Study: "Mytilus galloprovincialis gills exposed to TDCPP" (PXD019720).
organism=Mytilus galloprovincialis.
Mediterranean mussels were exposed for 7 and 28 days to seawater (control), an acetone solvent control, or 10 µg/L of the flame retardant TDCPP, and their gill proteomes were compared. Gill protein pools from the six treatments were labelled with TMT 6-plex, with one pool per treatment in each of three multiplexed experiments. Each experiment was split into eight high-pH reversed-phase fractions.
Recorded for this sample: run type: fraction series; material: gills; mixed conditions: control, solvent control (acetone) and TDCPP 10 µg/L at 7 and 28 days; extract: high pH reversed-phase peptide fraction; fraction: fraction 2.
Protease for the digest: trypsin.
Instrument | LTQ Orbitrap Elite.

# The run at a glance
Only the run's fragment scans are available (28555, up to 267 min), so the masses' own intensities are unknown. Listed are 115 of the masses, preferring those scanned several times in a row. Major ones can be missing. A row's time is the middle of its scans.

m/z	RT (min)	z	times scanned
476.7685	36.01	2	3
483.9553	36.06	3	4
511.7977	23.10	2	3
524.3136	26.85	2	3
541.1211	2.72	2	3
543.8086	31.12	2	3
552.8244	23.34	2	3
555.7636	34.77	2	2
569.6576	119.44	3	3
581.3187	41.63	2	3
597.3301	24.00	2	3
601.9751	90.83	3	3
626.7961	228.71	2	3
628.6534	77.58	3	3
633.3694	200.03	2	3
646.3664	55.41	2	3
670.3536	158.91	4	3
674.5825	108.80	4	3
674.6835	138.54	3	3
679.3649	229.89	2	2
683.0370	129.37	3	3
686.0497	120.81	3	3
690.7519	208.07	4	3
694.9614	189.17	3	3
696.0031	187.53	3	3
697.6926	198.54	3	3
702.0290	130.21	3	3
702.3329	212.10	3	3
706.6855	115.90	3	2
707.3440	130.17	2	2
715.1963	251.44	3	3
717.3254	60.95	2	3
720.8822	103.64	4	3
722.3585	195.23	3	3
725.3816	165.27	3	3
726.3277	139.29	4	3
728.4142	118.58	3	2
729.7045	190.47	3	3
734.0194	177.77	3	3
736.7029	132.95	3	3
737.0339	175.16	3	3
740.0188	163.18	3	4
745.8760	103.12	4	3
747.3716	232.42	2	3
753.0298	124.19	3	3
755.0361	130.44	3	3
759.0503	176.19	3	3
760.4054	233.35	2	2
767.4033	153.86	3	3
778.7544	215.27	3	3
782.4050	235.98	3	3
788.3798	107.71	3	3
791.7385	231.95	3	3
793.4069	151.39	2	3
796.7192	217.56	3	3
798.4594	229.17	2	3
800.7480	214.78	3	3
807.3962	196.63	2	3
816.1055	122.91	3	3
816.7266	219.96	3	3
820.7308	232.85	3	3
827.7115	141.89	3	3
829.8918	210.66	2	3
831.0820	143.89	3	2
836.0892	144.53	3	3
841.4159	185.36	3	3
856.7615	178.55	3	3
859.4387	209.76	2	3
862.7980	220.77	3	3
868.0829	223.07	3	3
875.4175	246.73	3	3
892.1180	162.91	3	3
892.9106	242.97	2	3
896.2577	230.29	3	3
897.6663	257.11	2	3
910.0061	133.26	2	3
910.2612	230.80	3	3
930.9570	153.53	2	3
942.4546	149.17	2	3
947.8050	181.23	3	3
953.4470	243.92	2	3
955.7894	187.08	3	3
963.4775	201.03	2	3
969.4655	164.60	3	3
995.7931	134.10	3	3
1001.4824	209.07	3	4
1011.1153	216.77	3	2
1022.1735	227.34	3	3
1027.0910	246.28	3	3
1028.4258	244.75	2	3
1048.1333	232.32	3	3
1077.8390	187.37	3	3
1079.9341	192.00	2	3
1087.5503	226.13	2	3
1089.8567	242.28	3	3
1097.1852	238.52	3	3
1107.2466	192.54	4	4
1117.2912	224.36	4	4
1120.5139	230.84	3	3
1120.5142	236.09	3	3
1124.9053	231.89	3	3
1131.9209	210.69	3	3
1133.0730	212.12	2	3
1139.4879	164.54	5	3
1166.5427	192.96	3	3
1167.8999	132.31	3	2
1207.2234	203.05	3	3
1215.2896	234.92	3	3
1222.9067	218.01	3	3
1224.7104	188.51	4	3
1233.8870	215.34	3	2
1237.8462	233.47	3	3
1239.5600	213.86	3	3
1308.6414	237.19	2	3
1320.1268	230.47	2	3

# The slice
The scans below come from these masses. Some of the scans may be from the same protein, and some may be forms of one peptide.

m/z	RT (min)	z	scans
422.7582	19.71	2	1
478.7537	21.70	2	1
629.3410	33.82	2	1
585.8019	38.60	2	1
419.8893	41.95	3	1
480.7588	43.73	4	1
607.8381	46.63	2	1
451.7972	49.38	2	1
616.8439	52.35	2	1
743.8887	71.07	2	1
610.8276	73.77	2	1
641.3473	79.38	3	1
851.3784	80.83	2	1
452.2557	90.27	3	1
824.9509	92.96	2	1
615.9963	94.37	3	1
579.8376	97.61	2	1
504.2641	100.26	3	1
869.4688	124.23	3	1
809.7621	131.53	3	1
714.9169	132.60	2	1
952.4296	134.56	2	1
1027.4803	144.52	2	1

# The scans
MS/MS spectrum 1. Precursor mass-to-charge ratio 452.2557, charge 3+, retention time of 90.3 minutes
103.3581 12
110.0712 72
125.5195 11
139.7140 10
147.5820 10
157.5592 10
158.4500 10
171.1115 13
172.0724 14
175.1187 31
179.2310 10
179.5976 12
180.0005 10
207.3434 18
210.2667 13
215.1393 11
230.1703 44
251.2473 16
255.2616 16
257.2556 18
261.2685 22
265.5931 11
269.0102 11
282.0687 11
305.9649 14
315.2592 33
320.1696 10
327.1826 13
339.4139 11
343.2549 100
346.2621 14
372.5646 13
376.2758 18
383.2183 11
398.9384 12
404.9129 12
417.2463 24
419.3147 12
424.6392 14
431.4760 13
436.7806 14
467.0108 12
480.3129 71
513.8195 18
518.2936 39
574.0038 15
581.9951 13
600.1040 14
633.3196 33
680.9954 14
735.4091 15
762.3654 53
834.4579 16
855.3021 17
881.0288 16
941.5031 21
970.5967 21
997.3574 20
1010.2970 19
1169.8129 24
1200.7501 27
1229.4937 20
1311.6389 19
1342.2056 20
Best match: (tmt)-LHLEDTIER, fairly high, 95%
Ions assigned: immonium H at 110.0712, y1 at 175.1187, tag ion at 230.1703, a1 at 315.2592, b1 at 343.2549, y3 at 417.2463, b2 at 480.3129, y4 at 518.2936, y5 at 633.3196, y6 at 762.3654

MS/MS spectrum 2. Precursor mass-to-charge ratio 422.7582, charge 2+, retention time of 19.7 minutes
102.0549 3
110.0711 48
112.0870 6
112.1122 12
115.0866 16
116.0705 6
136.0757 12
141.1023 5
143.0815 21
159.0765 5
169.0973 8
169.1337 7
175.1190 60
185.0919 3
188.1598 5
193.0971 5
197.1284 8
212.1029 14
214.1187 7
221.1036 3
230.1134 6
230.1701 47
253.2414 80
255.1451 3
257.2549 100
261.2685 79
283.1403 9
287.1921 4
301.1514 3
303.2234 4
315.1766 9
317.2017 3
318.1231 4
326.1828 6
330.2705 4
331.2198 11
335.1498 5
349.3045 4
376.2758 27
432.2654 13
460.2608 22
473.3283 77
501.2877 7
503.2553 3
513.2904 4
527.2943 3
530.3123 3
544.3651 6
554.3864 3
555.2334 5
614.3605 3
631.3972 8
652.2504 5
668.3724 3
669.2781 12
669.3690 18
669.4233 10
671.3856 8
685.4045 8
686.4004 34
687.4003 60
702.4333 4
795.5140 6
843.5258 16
Best match: AAASAPK(tmt), high, 98%
Ions assigned: a2 at 115.0866, b2 at 143.0815, b3 at 214.1187, tag ion at 230.1701, b4-H2O at 283.1403, b4 at 301.1514, y1 at 376.2758, y2 at 473.3283, y3 at 544.3651, y4 at 631.3972, y5-NH3 at 685.4045, y5 at 702.4333

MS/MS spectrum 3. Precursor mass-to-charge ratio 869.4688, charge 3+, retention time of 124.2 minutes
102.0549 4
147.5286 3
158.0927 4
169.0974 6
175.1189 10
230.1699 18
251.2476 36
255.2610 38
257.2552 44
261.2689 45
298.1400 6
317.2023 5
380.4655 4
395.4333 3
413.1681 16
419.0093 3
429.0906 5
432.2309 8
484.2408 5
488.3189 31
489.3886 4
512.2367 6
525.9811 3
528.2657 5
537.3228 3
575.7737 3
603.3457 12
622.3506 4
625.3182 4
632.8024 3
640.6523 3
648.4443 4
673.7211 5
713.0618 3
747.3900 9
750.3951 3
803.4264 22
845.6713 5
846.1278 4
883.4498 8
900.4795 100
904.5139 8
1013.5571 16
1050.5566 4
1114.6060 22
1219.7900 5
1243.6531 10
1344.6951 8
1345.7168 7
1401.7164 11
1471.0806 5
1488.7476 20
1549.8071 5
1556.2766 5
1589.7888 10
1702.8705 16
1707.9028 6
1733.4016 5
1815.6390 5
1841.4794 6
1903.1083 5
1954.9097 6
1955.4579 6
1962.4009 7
Best match: (tmt)-SDK(tmt)DLTSGTETLPAEDVITR, high, 99%
Ions assigned: immonium E at 102.0549, y1-NH3 at 158.0927, int PA at 169.0974, y1 at 175.1189, tag ion at 230.1699, int PAE at 298.1400, b1 at 317.2023, int PAED at 413.1681, b2 at 432.2309, y4 at 488.3189, int PAEDV at 512.2367, y5 at 603.3457, int PAEDVI at 625.3182, y7 at 803.4264, y8-NH3 at 883.4498, y8 at 900.4795, b4 at 904.5139, y9 at 1013.5571, y10 at 1114.6060, y11 at 1243.6531, y12 at 1344.6951, b9-H2O at 1345.7168, y13 at 1401.7164, y14 at 1488.7476, y15 at 1589.7888, y16 at 1702.8705

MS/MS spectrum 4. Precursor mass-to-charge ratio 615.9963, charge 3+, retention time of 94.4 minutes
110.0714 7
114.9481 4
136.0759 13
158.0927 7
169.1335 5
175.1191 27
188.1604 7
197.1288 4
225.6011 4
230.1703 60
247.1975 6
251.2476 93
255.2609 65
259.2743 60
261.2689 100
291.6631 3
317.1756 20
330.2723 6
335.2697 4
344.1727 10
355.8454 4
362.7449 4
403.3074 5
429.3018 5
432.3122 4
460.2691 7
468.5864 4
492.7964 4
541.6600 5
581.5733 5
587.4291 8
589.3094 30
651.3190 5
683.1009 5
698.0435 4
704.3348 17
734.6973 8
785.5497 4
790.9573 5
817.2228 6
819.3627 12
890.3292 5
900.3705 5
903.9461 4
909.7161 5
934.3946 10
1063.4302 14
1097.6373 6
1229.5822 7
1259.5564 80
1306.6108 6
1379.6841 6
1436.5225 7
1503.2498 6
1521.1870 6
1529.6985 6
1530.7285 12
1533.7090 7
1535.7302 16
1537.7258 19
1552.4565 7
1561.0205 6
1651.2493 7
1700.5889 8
Best match: (tmt)-K(tmt)PVEDDDEVWR, high, 99%
Ions assigned: y1-NH3 at 158.0927, y1 at 175.1191, tag ion at 230.1703, y2-NH3 at 344.1727, y3 at 460.2691, b1 at 587.4291, y4 at 589.3094, y5 at 704.3348, y6 at 819.3627, y7 at 934.3946, y8 at 1063.4302, y10 at 1259.5564

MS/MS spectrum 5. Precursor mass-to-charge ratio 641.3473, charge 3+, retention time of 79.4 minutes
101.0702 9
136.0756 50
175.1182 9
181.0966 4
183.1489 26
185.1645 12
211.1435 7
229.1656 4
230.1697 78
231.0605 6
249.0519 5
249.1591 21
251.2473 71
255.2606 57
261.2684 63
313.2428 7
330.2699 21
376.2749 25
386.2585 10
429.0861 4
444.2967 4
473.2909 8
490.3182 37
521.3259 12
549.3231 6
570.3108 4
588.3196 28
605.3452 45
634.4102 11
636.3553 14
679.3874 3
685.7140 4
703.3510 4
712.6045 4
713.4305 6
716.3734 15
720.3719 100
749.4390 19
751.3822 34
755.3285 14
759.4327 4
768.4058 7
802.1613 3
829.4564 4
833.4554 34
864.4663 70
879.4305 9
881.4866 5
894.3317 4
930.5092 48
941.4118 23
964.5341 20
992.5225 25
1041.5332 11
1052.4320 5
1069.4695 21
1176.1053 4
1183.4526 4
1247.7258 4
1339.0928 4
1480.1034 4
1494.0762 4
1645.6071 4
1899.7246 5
Best match: LYK(tmt)DDQPLDDNK(tmt), high, 99%
Ions assigned: immonium Q at 101.0702, immonium Y at 136.0756, int PL-CO at 183.1489, int PL at 211.1435, tag ion at 230.1697, int DD at 231.0605, a2 at 249.1591, y1 at 376.2749, y2-NH3 at 473.2909, y2 at 490.3182, int YK(tmt) at 521.3259, y3-NH3 at 588.3196, y3 at 605.3452, b3 at 634.4102, int YK(tmt)D at 636.3553, y4-NH3 at 703.3510, int K(tmt)DDQ at 716.3734, y4 at 720.3719, b4 at 749.4390, int YK(tmt)DD at 751.3822, y5 at 833.4554, b5 at 864.4663, y6 at 930.5092, a6 at 964.5341, b6 at 992.5225, y7-NH3 at 1041.5332

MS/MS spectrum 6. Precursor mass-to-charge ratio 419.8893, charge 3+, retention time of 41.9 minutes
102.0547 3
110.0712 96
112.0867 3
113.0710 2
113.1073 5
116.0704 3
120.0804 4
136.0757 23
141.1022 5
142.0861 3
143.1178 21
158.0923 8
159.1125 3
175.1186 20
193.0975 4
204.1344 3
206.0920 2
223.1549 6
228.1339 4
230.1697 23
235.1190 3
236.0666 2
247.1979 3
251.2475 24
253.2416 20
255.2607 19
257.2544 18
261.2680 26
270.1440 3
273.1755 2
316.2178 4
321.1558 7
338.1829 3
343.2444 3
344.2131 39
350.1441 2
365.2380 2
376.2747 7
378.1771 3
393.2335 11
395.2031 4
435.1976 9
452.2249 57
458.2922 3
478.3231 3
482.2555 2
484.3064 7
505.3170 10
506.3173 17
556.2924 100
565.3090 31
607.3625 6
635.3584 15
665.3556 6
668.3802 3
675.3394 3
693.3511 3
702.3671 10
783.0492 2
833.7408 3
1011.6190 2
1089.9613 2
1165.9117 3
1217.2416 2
Best match: (tmt)-NPDHIGGYR, high, 99%
Ions assigned: immonium H at 110.0712, immonium R-NH3 at 112.0867, immonium Y at 136.0757, y1-NH3 at 158.0923, y1 at 175.1186, int IGG at 228.1339, tag ion at 230.1697, a1 at 316.2178, y2-NH3 at 321.1558, y2 at 338.1829, b1 at 344.2131, int PDH at 350.1441, y3-NH3 at 378.1771, y3 at 395.2031, y4-NH3 at 435.1976, y4 at 452.2249, b3 at 556.2924, y5 at 565.3090, a4 at 665.3556, b4-H2O at 675.3394, b4 at 693.3511, y6 at 702.3671

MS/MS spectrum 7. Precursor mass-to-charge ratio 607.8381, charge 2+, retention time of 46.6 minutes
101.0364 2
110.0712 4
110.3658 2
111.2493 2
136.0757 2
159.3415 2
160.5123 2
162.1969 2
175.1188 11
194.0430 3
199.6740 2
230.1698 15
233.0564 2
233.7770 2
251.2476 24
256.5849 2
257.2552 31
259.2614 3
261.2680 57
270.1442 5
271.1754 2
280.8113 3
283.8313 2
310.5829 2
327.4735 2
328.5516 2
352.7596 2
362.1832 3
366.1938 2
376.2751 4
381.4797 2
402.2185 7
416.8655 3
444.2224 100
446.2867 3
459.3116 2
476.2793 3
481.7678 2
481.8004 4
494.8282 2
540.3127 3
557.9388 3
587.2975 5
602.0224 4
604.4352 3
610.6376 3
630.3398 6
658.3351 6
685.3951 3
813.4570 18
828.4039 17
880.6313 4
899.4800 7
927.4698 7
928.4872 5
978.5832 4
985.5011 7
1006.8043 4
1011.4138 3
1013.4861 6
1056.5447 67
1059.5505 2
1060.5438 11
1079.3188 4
Best match: no peptide assigned

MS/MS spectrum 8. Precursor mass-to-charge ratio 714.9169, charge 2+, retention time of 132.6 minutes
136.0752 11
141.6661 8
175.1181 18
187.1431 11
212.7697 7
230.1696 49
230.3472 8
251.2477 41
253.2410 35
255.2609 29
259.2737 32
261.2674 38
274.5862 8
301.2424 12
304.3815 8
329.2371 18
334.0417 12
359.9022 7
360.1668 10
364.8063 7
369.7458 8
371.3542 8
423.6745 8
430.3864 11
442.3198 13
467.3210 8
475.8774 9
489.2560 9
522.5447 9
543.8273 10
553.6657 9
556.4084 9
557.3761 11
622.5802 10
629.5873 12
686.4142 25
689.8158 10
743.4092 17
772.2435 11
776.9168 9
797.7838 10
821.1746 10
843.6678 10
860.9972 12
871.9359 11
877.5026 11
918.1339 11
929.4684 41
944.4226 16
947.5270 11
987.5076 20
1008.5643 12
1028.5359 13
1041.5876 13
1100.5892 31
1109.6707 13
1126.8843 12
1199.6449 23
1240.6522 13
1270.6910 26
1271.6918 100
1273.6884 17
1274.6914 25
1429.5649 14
Best match: (tmt)-VLGEDEGVILR, high, 99%
Ions assigned: y1 at 175.1181, tag ion at 230.1696, a1 at 301.2424, b1 at 329.2371, b2 at 442.3198, y5 at 557.3761, y6 at 686.4142, b5 at 743.4092, b7 at 929.4684, y9 at 987.5076, b8 at 1028.5359, y10 at 1100.5892

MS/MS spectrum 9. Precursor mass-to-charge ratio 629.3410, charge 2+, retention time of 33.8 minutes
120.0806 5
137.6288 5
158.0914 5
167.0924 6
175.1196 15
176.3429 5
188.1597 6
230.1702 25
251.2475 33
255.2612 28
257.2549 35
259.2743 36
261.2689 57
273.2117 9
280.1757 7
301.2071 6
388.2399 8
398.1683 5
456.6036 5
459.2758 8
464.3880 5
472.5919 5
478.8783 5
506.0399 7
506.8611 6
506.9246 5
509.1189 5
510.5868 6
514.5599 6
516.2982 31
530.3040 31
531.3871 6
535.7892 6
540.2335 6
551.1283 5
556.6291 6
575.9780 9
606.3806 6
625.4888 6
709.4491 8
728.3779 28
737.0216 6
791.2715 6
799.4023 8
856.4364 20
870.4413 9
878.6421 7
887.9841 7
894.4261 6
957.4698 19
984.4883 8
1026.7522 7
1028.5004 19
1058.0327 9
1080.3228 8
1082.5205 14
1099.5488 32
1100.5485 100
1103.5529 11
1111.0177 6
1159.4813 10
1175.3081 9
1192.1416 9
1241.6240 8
Best match: (tmt)-ASAGPDQQVR, high, 99%
Ions assigned: y1-NH3 at 158.0914, y1 at 175.1196, tag ion at 230.1702, a1 at 273.2117, b1 at 301.2071, b2 at 388.2399, int GPDQ at 398.1683, b3 at 459.2758, b4 at 516.2982, y4 at 530.3040, b6 at 728.3779, y7 at 799.4023, b7 at 856.4364, y8 at 870.4413, y9 at 957.4698, b8 at 984.4883

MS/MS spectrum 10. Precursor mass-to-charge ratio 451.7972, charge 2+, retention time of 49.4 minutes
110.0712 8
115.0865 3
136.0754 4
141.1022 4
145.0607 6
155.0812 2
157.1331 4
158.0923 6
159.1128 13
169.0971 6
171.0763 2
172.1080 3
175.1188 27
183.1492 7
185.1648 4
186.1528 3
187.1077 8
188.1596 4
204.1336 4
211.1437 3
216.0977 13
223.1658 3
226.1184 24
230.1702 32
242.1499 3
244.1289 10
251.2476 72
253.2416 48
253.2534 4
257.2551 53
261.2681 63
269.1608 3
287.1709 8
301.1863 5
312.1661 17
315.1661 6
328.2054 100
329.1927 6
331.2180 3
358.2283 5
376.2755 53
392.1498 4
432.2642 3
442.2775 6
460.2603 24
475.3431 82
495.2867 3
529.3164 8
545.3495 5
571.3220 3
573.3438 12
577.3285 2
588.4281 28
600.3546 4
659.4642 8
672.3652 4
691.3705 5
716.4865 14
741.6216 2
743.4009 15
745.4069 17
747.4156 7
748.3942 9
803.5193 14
Best match: VSGAIVK(tmt), high, 99%
Ions assigned: a2 at 159.1128, b2-H2O at 169.0971, b2 at 187.1077, int SGA at 216.0977, b3-H2O at 226.1184, tag ion at 230.1702, int GAI at 242.1499, b3 at 244.1289, a4 at 287.1709, b4 at 315.1661, y1 at 376.2755, y2 at 475.3431, y3 at 588.4281, y4 at 659.4642, y5 at 716.4865, y6 at 803.5193

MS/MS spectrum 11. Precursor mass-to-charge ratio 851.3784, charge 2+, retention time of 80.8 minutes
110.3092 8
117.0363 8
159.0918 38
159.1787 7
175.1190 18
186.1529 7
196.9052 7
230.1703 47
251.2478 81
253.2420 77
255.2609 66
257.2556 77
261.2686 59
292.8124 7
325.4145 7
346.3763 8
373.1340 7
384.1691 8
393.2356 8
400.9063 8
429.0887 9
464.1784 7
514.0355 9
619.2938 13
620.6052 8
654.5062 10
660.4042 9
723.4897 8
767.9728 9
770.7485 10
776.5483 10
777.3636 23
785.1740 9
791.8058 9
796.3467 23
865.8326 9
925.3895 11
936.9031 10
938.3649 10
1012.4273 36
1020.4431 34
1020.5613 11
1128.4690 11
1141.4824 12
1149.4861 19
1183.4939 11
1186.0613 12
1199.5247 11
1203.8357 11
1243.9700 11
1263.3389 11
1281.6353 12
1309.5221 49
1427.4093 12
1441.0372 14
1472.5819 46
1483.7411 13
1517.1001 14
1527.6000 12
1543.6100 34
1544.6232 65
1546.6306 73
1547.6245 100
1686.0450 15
Best match: (tmt)-YC(cam)ENESAGSGWGR, high, 99%
Ions assigned: immonium W at 159.0918, y1 at 175.1190, tag ion at 230.1703, b1 at 393.2356, y6 at 619.2938, y8 at 777.3636, b4 at 796.3467, b5 at 925.3895, b6 at 1012.4273, y10 at 1020.4431, y11 at 1149.4861, y12 at 1309.5221

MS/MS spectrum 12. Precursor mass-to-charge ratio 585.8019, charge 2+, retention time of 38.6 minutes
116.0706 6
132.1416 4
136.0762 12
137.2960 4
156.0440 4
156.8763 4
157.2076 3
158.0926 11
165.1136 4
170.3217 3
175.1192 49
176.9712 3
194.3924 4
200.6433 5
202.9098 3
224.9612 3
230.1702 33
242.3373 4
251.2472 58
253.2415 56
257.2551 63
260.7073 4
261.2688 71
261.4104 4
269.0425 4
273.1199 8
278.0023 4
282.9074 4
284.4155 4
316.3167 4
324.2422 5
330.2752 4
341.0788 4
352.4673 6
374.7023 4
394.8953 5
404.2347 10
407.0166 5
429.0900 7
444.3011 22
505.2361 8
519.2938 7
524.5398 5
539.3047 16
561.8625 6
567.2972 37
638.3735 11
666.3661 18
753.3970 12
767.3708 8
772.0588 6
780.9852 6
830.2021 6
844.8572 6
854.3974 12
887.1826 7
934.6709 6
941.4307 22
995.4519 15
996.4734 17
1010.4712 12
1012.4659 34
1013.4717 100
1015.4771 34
Best match: (tmt)-SSYVSQDR, fairly high, 85%
Ions assigned: immonium Y at 136.0762, y1-NH3 at 158.0926, y1 at 175.1192, tag ion at 230.1702, y2-NH3 at 273.1199, b2 at 404.2347, y4 at 505.2361, a3 at 539.3047, b3 at 567.2972, a4 at 638.3735, b4 at 666.3661, b5 at 753.3970, y6 at 767.3708, y7 at 854.3974, b7 at 996.4734

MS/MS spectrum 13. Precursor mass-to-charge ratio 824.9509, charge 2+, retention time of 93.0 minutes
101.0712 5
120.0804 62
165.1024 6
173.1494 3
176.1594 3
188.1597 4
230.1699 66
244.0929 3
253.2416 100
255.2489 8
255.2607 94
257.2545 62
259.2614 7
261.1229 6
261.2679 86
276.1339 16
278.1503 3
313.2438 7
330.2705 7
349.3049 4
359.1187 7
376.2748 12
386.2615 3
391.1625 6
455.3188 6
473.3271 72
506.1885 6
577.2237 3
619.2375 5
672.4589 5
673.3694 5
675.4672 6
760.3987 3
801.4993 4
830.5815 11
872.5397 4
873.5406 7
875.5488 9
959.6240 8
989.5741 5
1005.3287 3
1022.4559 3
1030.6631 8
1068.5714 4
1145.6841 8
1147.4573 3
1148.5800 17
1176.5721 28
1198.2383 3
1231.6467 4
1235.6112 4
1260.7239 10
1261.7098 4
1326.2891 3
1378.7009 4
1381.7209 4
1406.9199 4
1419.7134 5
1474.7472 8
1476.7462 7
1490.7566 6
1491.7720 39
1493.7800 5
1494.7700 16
Best match: (ac)-AFQDDAEK(tmt)PK(tmt), high, 99%
Ions assigned: immonium Q at 101.0712, immonium F at 120.0804, tag ion at 230.1699, b2 at 261.1229, int QDD at 359.1187, y1 at 376.2748, int FQD at 391.1625, y2-H2O at 455.3188, y2 at 473.3271, int FQDD at 506.1885, b5 at 619.2375, int DAEK(tmt) at 673.3694, y3 at 830.5815, y4 at 959.6240, y5 at 1030.6631, y6 at 1145.6841, a8 at 1148.5800, b8 at 1176.5721, y7 at 1260.7239

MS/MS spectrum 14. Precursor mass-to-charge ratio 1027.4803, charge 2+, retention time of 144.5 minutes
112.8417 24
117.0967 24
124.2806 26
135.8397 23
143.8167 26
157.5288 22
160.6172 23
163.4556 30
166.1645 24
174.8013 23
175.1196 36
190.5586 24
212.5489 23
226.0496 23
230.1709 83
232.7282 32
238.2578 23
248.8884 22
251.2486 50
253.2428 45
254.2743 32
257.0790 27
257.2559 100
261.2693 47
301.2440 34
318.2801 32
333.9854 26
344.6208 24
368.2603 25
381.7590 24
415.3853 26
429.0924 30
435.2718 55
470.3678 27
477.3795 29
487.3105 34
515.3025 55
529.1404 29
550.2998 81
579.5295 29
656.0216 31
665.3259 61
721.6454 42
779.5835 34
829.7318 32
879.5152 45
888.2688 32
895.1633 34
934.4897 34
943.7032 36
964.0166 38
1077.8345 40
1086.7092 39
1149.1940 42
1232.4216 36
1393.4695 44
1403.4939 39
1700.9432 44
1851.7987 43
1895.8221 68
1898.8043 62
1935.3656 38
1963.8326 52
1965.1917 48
Best match: (tmt)-VGEAIC(cam)TC(cam)GPDDDIFR, fairly high, 90%
Ions assigned: y1 at 175.1196, tag ion at 230.1709, a1 at 301.2440, y3 at 435.2718, a3 at 487.3105, b3 at 515.3025, y4 at 550.2998, y5 at 665.3259

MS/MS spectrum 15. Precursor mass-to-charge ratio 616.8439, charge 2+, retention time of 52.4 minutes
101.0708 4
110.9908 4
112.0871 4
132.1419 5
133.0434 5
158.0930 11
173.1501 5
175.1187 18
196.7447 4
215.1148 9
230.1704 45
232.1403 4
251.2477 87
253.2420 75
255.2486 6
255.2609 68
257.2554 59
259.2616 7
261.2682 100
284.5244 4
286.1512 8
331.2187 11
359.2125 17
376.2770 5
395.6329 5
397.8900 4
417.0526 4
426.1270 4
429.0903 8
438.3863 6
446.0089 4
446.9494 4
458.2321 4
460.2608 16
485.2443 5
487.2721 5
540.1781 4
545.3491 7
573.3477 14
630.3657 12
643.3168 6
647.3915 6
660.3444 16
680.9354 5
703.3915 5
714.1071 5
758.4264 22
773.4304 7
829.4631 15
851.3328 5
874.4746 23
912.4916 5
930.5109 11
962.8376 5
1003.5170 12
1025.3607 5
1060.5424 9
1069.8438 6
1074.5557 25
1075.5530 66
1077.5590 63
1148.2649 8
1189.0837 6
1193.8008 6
Best match: (tmt)-ETIGQATAGR, high, 99%
Ions assigned: immonium Q at 101.0708, immonium R-NH3 at 112.0871, y1-NH3 at 158.0930, y1 at 175.1187, y2-NH3 at 215.1148, tag ion at 230.1704, y2 at 232.1403, y3-NH3 at 286.1512, a1 at 331.2187, b1 at 359.2125, y5-NH3 at 458.2321, b2 at 460.2608, a3 at 545.3491, b3 at 573.3477, b4 at 630.3657, y7-NH3 at 643.3168, y7 at 660.3444, b5 at 758.4264, y8 at 773.4304, b6 at 829.4631, y9 at 874.4746, b7-H2O at 912.4916, b7 at 930.5109

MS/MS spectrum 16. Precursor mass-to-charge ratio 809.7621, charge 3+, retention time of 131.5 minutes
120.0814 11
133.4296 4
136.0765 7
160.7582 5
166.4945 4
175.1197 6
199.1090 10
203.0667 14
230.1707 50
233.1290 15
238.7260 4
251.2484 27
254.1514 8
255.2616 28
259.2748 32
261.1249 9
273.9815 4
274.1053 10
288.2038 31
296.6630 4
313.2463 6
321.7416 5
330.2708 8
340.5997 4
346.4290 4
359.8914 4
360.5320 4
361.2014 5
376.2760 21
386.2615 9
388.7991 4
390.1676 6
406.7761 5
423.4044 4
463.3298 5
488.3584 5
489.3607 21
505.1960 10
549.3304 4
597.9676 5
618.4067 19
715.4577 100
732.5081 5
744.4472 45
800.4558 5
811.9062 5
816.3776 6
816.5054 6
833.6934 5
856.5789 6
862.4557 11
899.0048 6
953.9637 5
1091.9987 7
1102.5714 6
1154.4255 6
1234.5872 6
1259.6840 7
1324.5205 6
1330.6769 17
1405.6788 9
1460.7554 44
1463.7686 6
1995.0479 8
Best match: SDAIK(tmt)PYEDFDTTPEIK(tmt), high, 99%
Ions assigned: immonium F at 120.0814, immonium Y at 136.0765, b2 at 203.0667, tag ion at 230.1707, b3 at 274.1053, y1 at 376.2760, int PYE at 390.1676, y2 at 489.3607, int PYED at 505.1960, y3 at 618.4067, y4 at 715.4577, b5 at 744.4472, y5 at 816.5054

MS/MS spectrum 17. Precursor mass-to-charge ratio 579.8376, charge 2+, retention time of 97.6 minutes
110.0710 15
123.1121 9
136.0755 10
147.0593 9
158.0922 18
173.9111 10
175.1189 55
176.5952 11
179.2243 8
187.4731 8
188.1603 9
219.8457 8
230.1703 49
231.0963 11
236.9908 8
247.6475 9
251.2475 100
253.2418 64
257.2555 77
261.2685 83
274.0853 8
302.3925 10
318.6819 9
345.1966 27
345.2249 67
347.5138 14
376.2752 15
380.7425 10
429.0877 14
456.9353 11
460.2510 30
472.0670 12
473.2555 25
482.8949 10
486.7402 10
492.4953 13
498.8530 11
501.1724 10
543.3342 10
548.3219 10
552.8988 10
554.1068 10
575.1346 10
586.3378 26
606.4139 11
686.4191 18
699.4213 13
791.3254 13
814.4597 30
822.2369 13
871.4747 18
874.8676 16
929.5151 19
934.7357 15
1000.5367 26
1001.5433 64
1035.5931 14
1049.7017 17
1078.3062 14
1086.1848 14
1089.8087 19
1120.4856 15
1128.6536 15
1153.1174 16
Best match: (tmt)-DQILN(deam)GIR, high, 99%
Ions assigned: y1-NH3 at 158.0922, y1 at 175.1189, tag ion at 230.1703, b1 at 345.1966, y3 at 345.2249, y4 at 460.2510, b2 at 473.2555, b3 at 586.3378, y6 at 686.4191, b4 at 699.4213, b6 at 871.4747

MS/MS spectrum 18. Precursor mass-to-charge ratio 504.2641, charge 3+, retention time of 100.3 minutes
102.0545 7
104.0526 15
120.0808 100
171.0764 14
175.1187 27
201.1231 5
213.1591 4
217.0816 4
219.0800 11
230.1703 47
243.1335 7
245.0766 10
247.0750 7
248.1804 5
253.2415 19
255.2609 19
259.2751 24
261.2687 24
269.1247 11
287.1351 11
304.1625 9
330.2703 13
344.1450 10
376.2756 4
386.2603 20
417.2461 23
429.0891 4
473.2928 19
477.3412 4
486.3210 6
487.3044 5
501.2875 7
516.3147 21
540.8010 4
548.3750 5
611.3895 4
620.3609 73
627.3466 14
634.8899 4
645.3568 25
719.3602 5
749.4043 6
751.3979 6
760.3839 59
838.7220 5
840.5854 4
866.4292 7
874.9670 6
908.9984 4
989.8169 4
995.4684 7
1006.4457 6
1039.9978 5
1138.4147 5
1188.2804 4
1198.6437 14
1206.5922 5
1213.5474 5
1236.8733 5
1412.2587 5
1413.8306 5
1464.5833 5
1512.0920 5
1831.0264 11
Best match: FK(tmt)DMDEVLER, high, 99%
Ions assigned: immonium E at 102.0545, immonium M at 104.0526, immonium F at 120.0808, y1 at 175.1187, int VL at 213.1591, int DE-CO at 217.0816, int DM-CO at 219.0800, tag ion at 230.1703, int LE at 243.1335, int DE at 245.0766, int DM at 247.0750, y2-NH3 at 287.1351, y2 at 304.1625, int DEV at 344.1450, y3 at 417.2461, int K(tmt)D at 473.2928, a2 at 477.3412, y4 at 516.3147, b3 at 620.3609, y5-H2O at 627.3466, y5 at 645.3568, int K(tmt)DMD at 719.3602, b4 at 751.3979, y6 at 760.3839, b5 at 866.4292, b6 at 995.4684, y8 at 1006.4457

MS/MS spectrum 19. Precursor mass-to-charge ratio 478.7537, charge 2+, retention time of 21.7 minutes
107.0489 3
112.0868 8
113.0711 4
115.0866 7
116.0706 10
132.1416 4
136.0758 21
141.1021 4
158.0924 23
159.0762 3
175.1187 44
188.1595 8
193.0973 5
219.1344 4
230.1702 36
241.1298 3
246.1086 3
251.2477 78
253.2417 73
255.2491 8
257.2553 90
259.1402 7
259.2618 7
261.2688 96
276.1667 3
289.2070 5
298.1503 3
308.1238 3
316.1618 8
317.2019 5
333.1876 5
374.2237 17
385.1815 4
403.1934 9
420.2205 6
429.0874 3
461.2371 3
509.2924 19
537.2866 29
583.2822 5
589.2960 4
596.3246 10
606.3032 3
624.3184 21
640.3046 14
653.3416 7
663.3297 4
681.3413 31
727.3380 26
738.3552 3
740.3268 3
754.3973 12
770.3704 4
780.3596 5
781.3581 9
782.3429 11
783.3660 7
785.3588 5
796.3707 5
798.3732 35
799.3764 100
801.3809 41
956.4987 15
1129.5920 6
Best match: (tmt)-SGYSGTR, fairly high, 95%
Ions assigned: immonium R-NH3 at 112.0868, immonium Y at 136.0758, y1-NH3 at 158.0924, y1 at 175.1187, tag ion at 230.1702, int SGT at 246.1086, y2-NH3 at 259.1402, y2 at 276.1667, a1 at 289.2070, int GYS at 308.1238, y3-NH3 at 316.1618, b1 at 317.2019, y3 at 333.1876, b2 at 374.2237, y4-NH3 at 403.1934, y4 at 420.2205, a3 at 509.2924, b3 at 537.2866, y5 at 583.2822, a4 at 596.3246, b4-H2O at 606.3032, b4 at 624.3184, y6 at 640.3046, a5 at 653.3416, b5-H2O at 663.3297, b5 at 681.3413, p at 956.4987

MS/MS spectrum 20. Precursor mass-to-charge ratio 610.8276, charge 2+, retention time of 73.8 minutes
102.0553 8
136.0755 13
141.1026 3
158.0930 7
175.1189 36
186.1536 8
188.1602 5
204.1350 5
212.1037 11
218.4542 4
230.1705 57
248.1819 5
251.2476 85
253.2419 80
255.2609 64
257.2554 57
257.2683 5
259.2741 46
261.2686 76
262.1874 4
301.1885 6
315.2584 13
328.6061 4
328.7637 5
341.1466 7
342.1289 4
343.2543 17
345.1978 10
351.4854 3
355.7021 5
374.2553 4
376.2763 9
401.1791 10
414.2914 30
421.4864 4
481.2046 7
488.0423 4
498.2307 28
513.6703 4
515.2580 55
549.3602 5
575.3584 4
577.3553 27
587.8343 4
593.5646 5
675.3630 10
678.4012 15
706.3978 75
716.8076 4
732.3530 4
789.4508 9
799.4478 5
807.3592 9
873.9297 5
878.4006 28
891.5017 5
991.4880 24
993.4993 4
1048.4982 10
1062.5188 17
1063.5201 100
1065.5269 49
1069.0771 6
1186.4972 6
Best match: (tmt)-LAYEPNER, fairly high, 95%
Ions assigned: immonium E at 102.0553, immonium Y at 136.0755, y1-NH3 at 158.0930, y1 at 175.1189, tag ion at 230.1705, a1 at 315.2584, int EPN at 341.1466, b1 at 343.2543, y3-NH3 at 401.1791, b2 at 414.2914, y4-NH3 at 498.2307, y4 at 515.2580, a3 at 549.3602, b3 at 577.3553, a4 at 678.4012, b4 at 706.3978, y6 at 807.3592, y7 at 878.4006

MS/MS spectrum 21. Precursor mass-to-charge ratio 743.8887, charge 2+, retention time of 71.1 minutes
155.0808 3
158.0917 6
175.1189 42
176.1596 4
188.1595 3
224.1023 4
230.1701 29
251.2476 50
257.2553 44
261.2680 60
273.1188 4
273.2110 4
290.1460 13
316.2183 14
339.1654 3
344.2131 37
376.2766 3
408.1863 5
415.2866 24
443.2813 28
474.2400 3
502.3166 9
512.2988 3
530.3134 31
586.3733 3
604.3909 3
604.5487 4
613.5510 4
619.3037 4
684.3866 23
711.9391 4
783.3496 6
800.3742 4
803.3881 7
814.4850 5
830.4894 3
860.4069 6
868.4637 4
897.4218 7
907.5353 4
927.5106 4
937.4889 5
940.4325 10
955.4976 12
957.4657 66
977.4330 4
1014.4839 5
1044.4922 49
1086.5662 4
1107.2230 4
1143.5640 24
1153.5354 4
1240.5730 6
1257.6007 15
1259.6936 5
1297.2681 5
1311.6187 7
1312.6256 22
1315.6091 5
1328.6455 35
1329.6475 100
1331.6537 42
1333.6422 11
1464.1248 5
Best match: (tmt)-NVSPGPSSIEDR, high, 99%
Ions assigned: int PG at 155.0808, y1-NH3 at 158.0917, y1 at 175.1189, tag ion at 230.1701, y2-NH3 at 273.1188, y2 at 290.1460, a1 at 316.2183, int SPGP at 339.1654, b1 at 344.2131, a2 at 415.2866, b2 at 443.2813, a3 at 502.3166, b3-H2O at 512.2988, b3 at 530.3134, y5 at 619.3037, b5 at 684.3866, y7 at 803.3881, y8 at 860.4069, b7 at 868.4637, a8 at 927.5106, b8-H2O at 937.4889, y9-NH3 at 940.4325, b8 at 955.4976, y9 at 957.4657, y10 at 1044.4922, y11 at 1143.5640

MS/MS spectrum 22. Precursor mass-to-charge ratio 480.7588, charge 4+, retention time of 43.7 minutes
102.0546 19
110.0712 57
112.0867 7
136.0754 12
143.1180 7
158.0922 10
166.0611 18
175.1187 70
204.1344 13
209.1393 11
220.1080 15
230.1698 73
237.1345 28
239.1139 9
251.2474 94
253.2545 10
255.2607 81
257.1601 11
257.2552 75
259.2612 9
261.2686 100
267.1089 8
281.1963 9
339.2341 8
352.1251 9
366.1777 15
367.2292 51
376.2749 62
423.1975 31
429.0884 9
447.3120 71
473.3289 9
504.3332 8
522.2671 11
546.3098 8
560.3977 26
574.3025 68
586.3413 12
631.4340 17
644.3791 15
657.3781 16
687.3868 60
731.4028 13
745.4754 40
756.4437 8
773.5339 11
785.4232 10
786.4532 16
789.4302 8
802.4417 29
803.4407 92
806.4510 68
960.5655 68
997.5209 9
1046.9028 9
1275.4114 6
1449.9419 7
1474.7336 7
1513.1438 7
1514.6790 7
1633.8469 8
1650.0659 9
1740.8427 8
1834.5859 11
Best match: VHEGVNETATHNALAK(tmt), high, 99%
Ions assigned: immonium E at 102.0546, immonium H at 110.0712, a2 at 209.1393, tag ion at 230.1698, b2 at 237.1345, b3 at 366.1777, y1 at 376.2749, b4 at 423.1975, y2 at 447.3120, b5 at 522.2671, y3 at 560.3977, y4 at 631.4340, y5 at 745.4754

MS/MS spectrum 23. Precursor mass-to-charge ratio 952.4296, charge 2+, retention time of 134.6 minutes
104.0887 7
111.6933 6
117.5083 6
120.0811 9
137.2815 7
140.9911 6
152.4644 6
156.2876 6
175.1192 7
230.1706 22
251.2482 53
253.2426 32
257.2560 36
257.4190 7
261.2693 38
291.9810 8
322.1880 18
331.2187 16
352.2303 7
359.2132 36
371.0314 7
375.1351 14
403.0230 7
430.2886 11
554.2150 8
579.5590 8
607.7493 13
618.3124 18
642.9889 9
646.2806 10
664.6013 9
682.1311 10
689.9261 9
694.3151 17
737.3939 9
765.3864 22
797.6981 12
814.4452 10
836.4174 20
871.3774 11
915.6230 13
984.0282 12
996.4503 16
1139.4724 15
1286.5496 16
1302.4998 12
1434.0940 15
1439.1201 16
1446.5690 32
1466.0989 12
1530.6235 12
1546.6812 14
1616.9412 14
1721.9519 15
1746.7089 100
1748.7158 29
Best match: (tmt)-EVC(cam)FAC(cam)VDNEEFR, high, 99%
Ions assigned: immonium F at 120.0811, y1 at 175.1192, tag ion at 230.1706, y2 at 322.1880, a1 at 331.2187, b1 at 359.2132, int C(cam)VD at 375.1351, a2 at 430.2886, b3 at 618.3124, y5 at 694.3151, b4 at 765.3864, b5 at 836.4174, b6 at 996.4503, y9 at 1139.4724, y10 at 1286.5496, y11 at 1446.5690

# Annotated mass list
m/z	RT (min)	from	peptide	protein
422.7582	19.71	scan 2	AAASAPK(tmt)	Clathrin heavy chain (A0A8B6GYC9)
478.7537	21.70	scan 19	(tmt)-SGYSGTR	Uncharacterized protein (A0A8B6HRU8)
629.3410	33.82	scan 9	(tmt)-ASAGPDQQVR	Major vault protein (A0A8B6C847)
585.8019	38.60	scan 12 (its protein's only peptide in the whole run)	(tmt)-SSYVSQDR	Triokinase/FMN cyclase (A0A8B6CPN8) (rests on one peptide)
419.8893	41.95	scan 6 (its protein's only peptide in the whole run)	(tmt)-NPDHIGGYR	dolichyl-diphosphooligosaccharide--protein glycotransferase (A0A8B6GD52) (rests on one peptide)
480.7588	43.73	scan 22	VHEGVNETATHNALAK(tmt)	Clathrin heavy chain (A0A8B6GYC9)
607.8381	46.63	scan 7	unlabelled	-
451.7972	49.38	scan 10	VSGAIVK(tmt)	Insulin-like growth factor 2 mRNA-binding protein 1 (A0A8B6DGX5)
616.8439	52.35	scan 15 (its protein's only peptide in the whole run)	(tmt)-ETIGQATAGR	Centrosomal protein POC5 (A0A8B6CY45) (rests on one peptide)
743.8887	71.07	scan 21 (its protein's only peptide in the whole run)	(tmt)-NVSPGPSSIEDR	Coatomer subunit alpha (A0A8B6EAM9) (rests on one peptide)
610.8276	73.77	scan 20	(tmt)-LAYEPNER	Alpha-aminoadipic semialdehyde synthase (A0A8B6BGG4)
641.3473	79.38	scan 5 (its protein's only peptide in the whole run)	LYK(tmt)DDQPLDDNK(tmt)	Elongin-B (A0A8B6FP56) (rests on one peptide)
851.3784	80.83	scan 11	(tmt)-YC(cam)ENESAGSGWGR	60 kDa SS-A/Ro ribonucleoprotein (A0A8B6BMA9)
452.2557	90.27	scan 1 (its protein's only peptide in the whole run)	(tmt)-LHLEDTIER	Uncharacterized protein (A0A8B6C874) (rests on one peptide)
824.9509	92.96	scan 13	(ac)-AFQDDAEK(tmt)PK(tmt)	Adenylate kinase (A0A8B6CT20)
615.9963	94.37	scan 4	(tmt)-K(tmt)PVEDDDEVWR	BAT2 N-terminal domain-containing protein (A0A8B6FTL8)
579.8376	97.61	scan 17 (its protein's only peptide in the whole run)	(tmt)-DQILN(deam)GIR	Dynein axonemal assembly factor 5 TPR repeats domain-containing protein (A0A8B6HS34) (rests on one peptide)
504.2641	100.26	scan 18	FK(tmt)DMDEVLER	aldehyde dehydrogenase (NAD(+)) (A0A8B6DV58)
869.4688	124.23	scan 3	(tmt)-SDK(tmt)DLTSGTETLPAEDVITR	Uncharacterized protein (A0A8B6HRU8)
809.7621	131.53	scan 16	SDAIK(tmt)PYEDFDTTPEIK(tmt)	Alpha-aminoadipic semialdehyde synthase (A0A8B6BGG4)
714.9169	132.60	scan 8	(tmt)-VLGEDEGVILR	Major vault protein (A0A8B6C847)
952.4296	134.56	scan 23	(tmt)-EVC(cam)FAC(cam)VDNEEFR	Clathrin heavy chain (A0A8B6GYC9)
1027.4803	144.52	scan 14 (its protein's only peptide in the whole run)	(tmt)-VGEAIC(cam)TC(cam)GPDDDIFR	NADH dehydrogenase [ubiquinone] 1 alpha subcomplex subunit 6 (A0A8B6BYB8) (rests on one peptide)

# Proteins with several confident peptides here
- Scans 2, 22 and 23: 3 peptides of Clathrin heavy chain (MGAL_10B026917, A0A8B6GYC9). These scans cover residues 389-395, 872-887 and 1261-1273 of its 1681 residues.
- Scans 3 and 19: 2 peptides of Uncharacterized protein (MGAL_10B087800, A0A8B6HRU8). These scans cover residues 1908-1914 and 2904-2923 of its 2948 residues.
- Scans 8 and 9: 2 peptides of Major vault protein (MGAL_10B062589, A0A8B6C847). These scans cover residues 330-340 and 802-811 of its 858 residues.
- Scans 16 and 20: 2 peptides of Alpha-aminoadipic semialdehyde synthase (MGAL_10B066586, A0A8B6BGG4). These scans cover residues 438-454 and 844-851 of its 943 residues.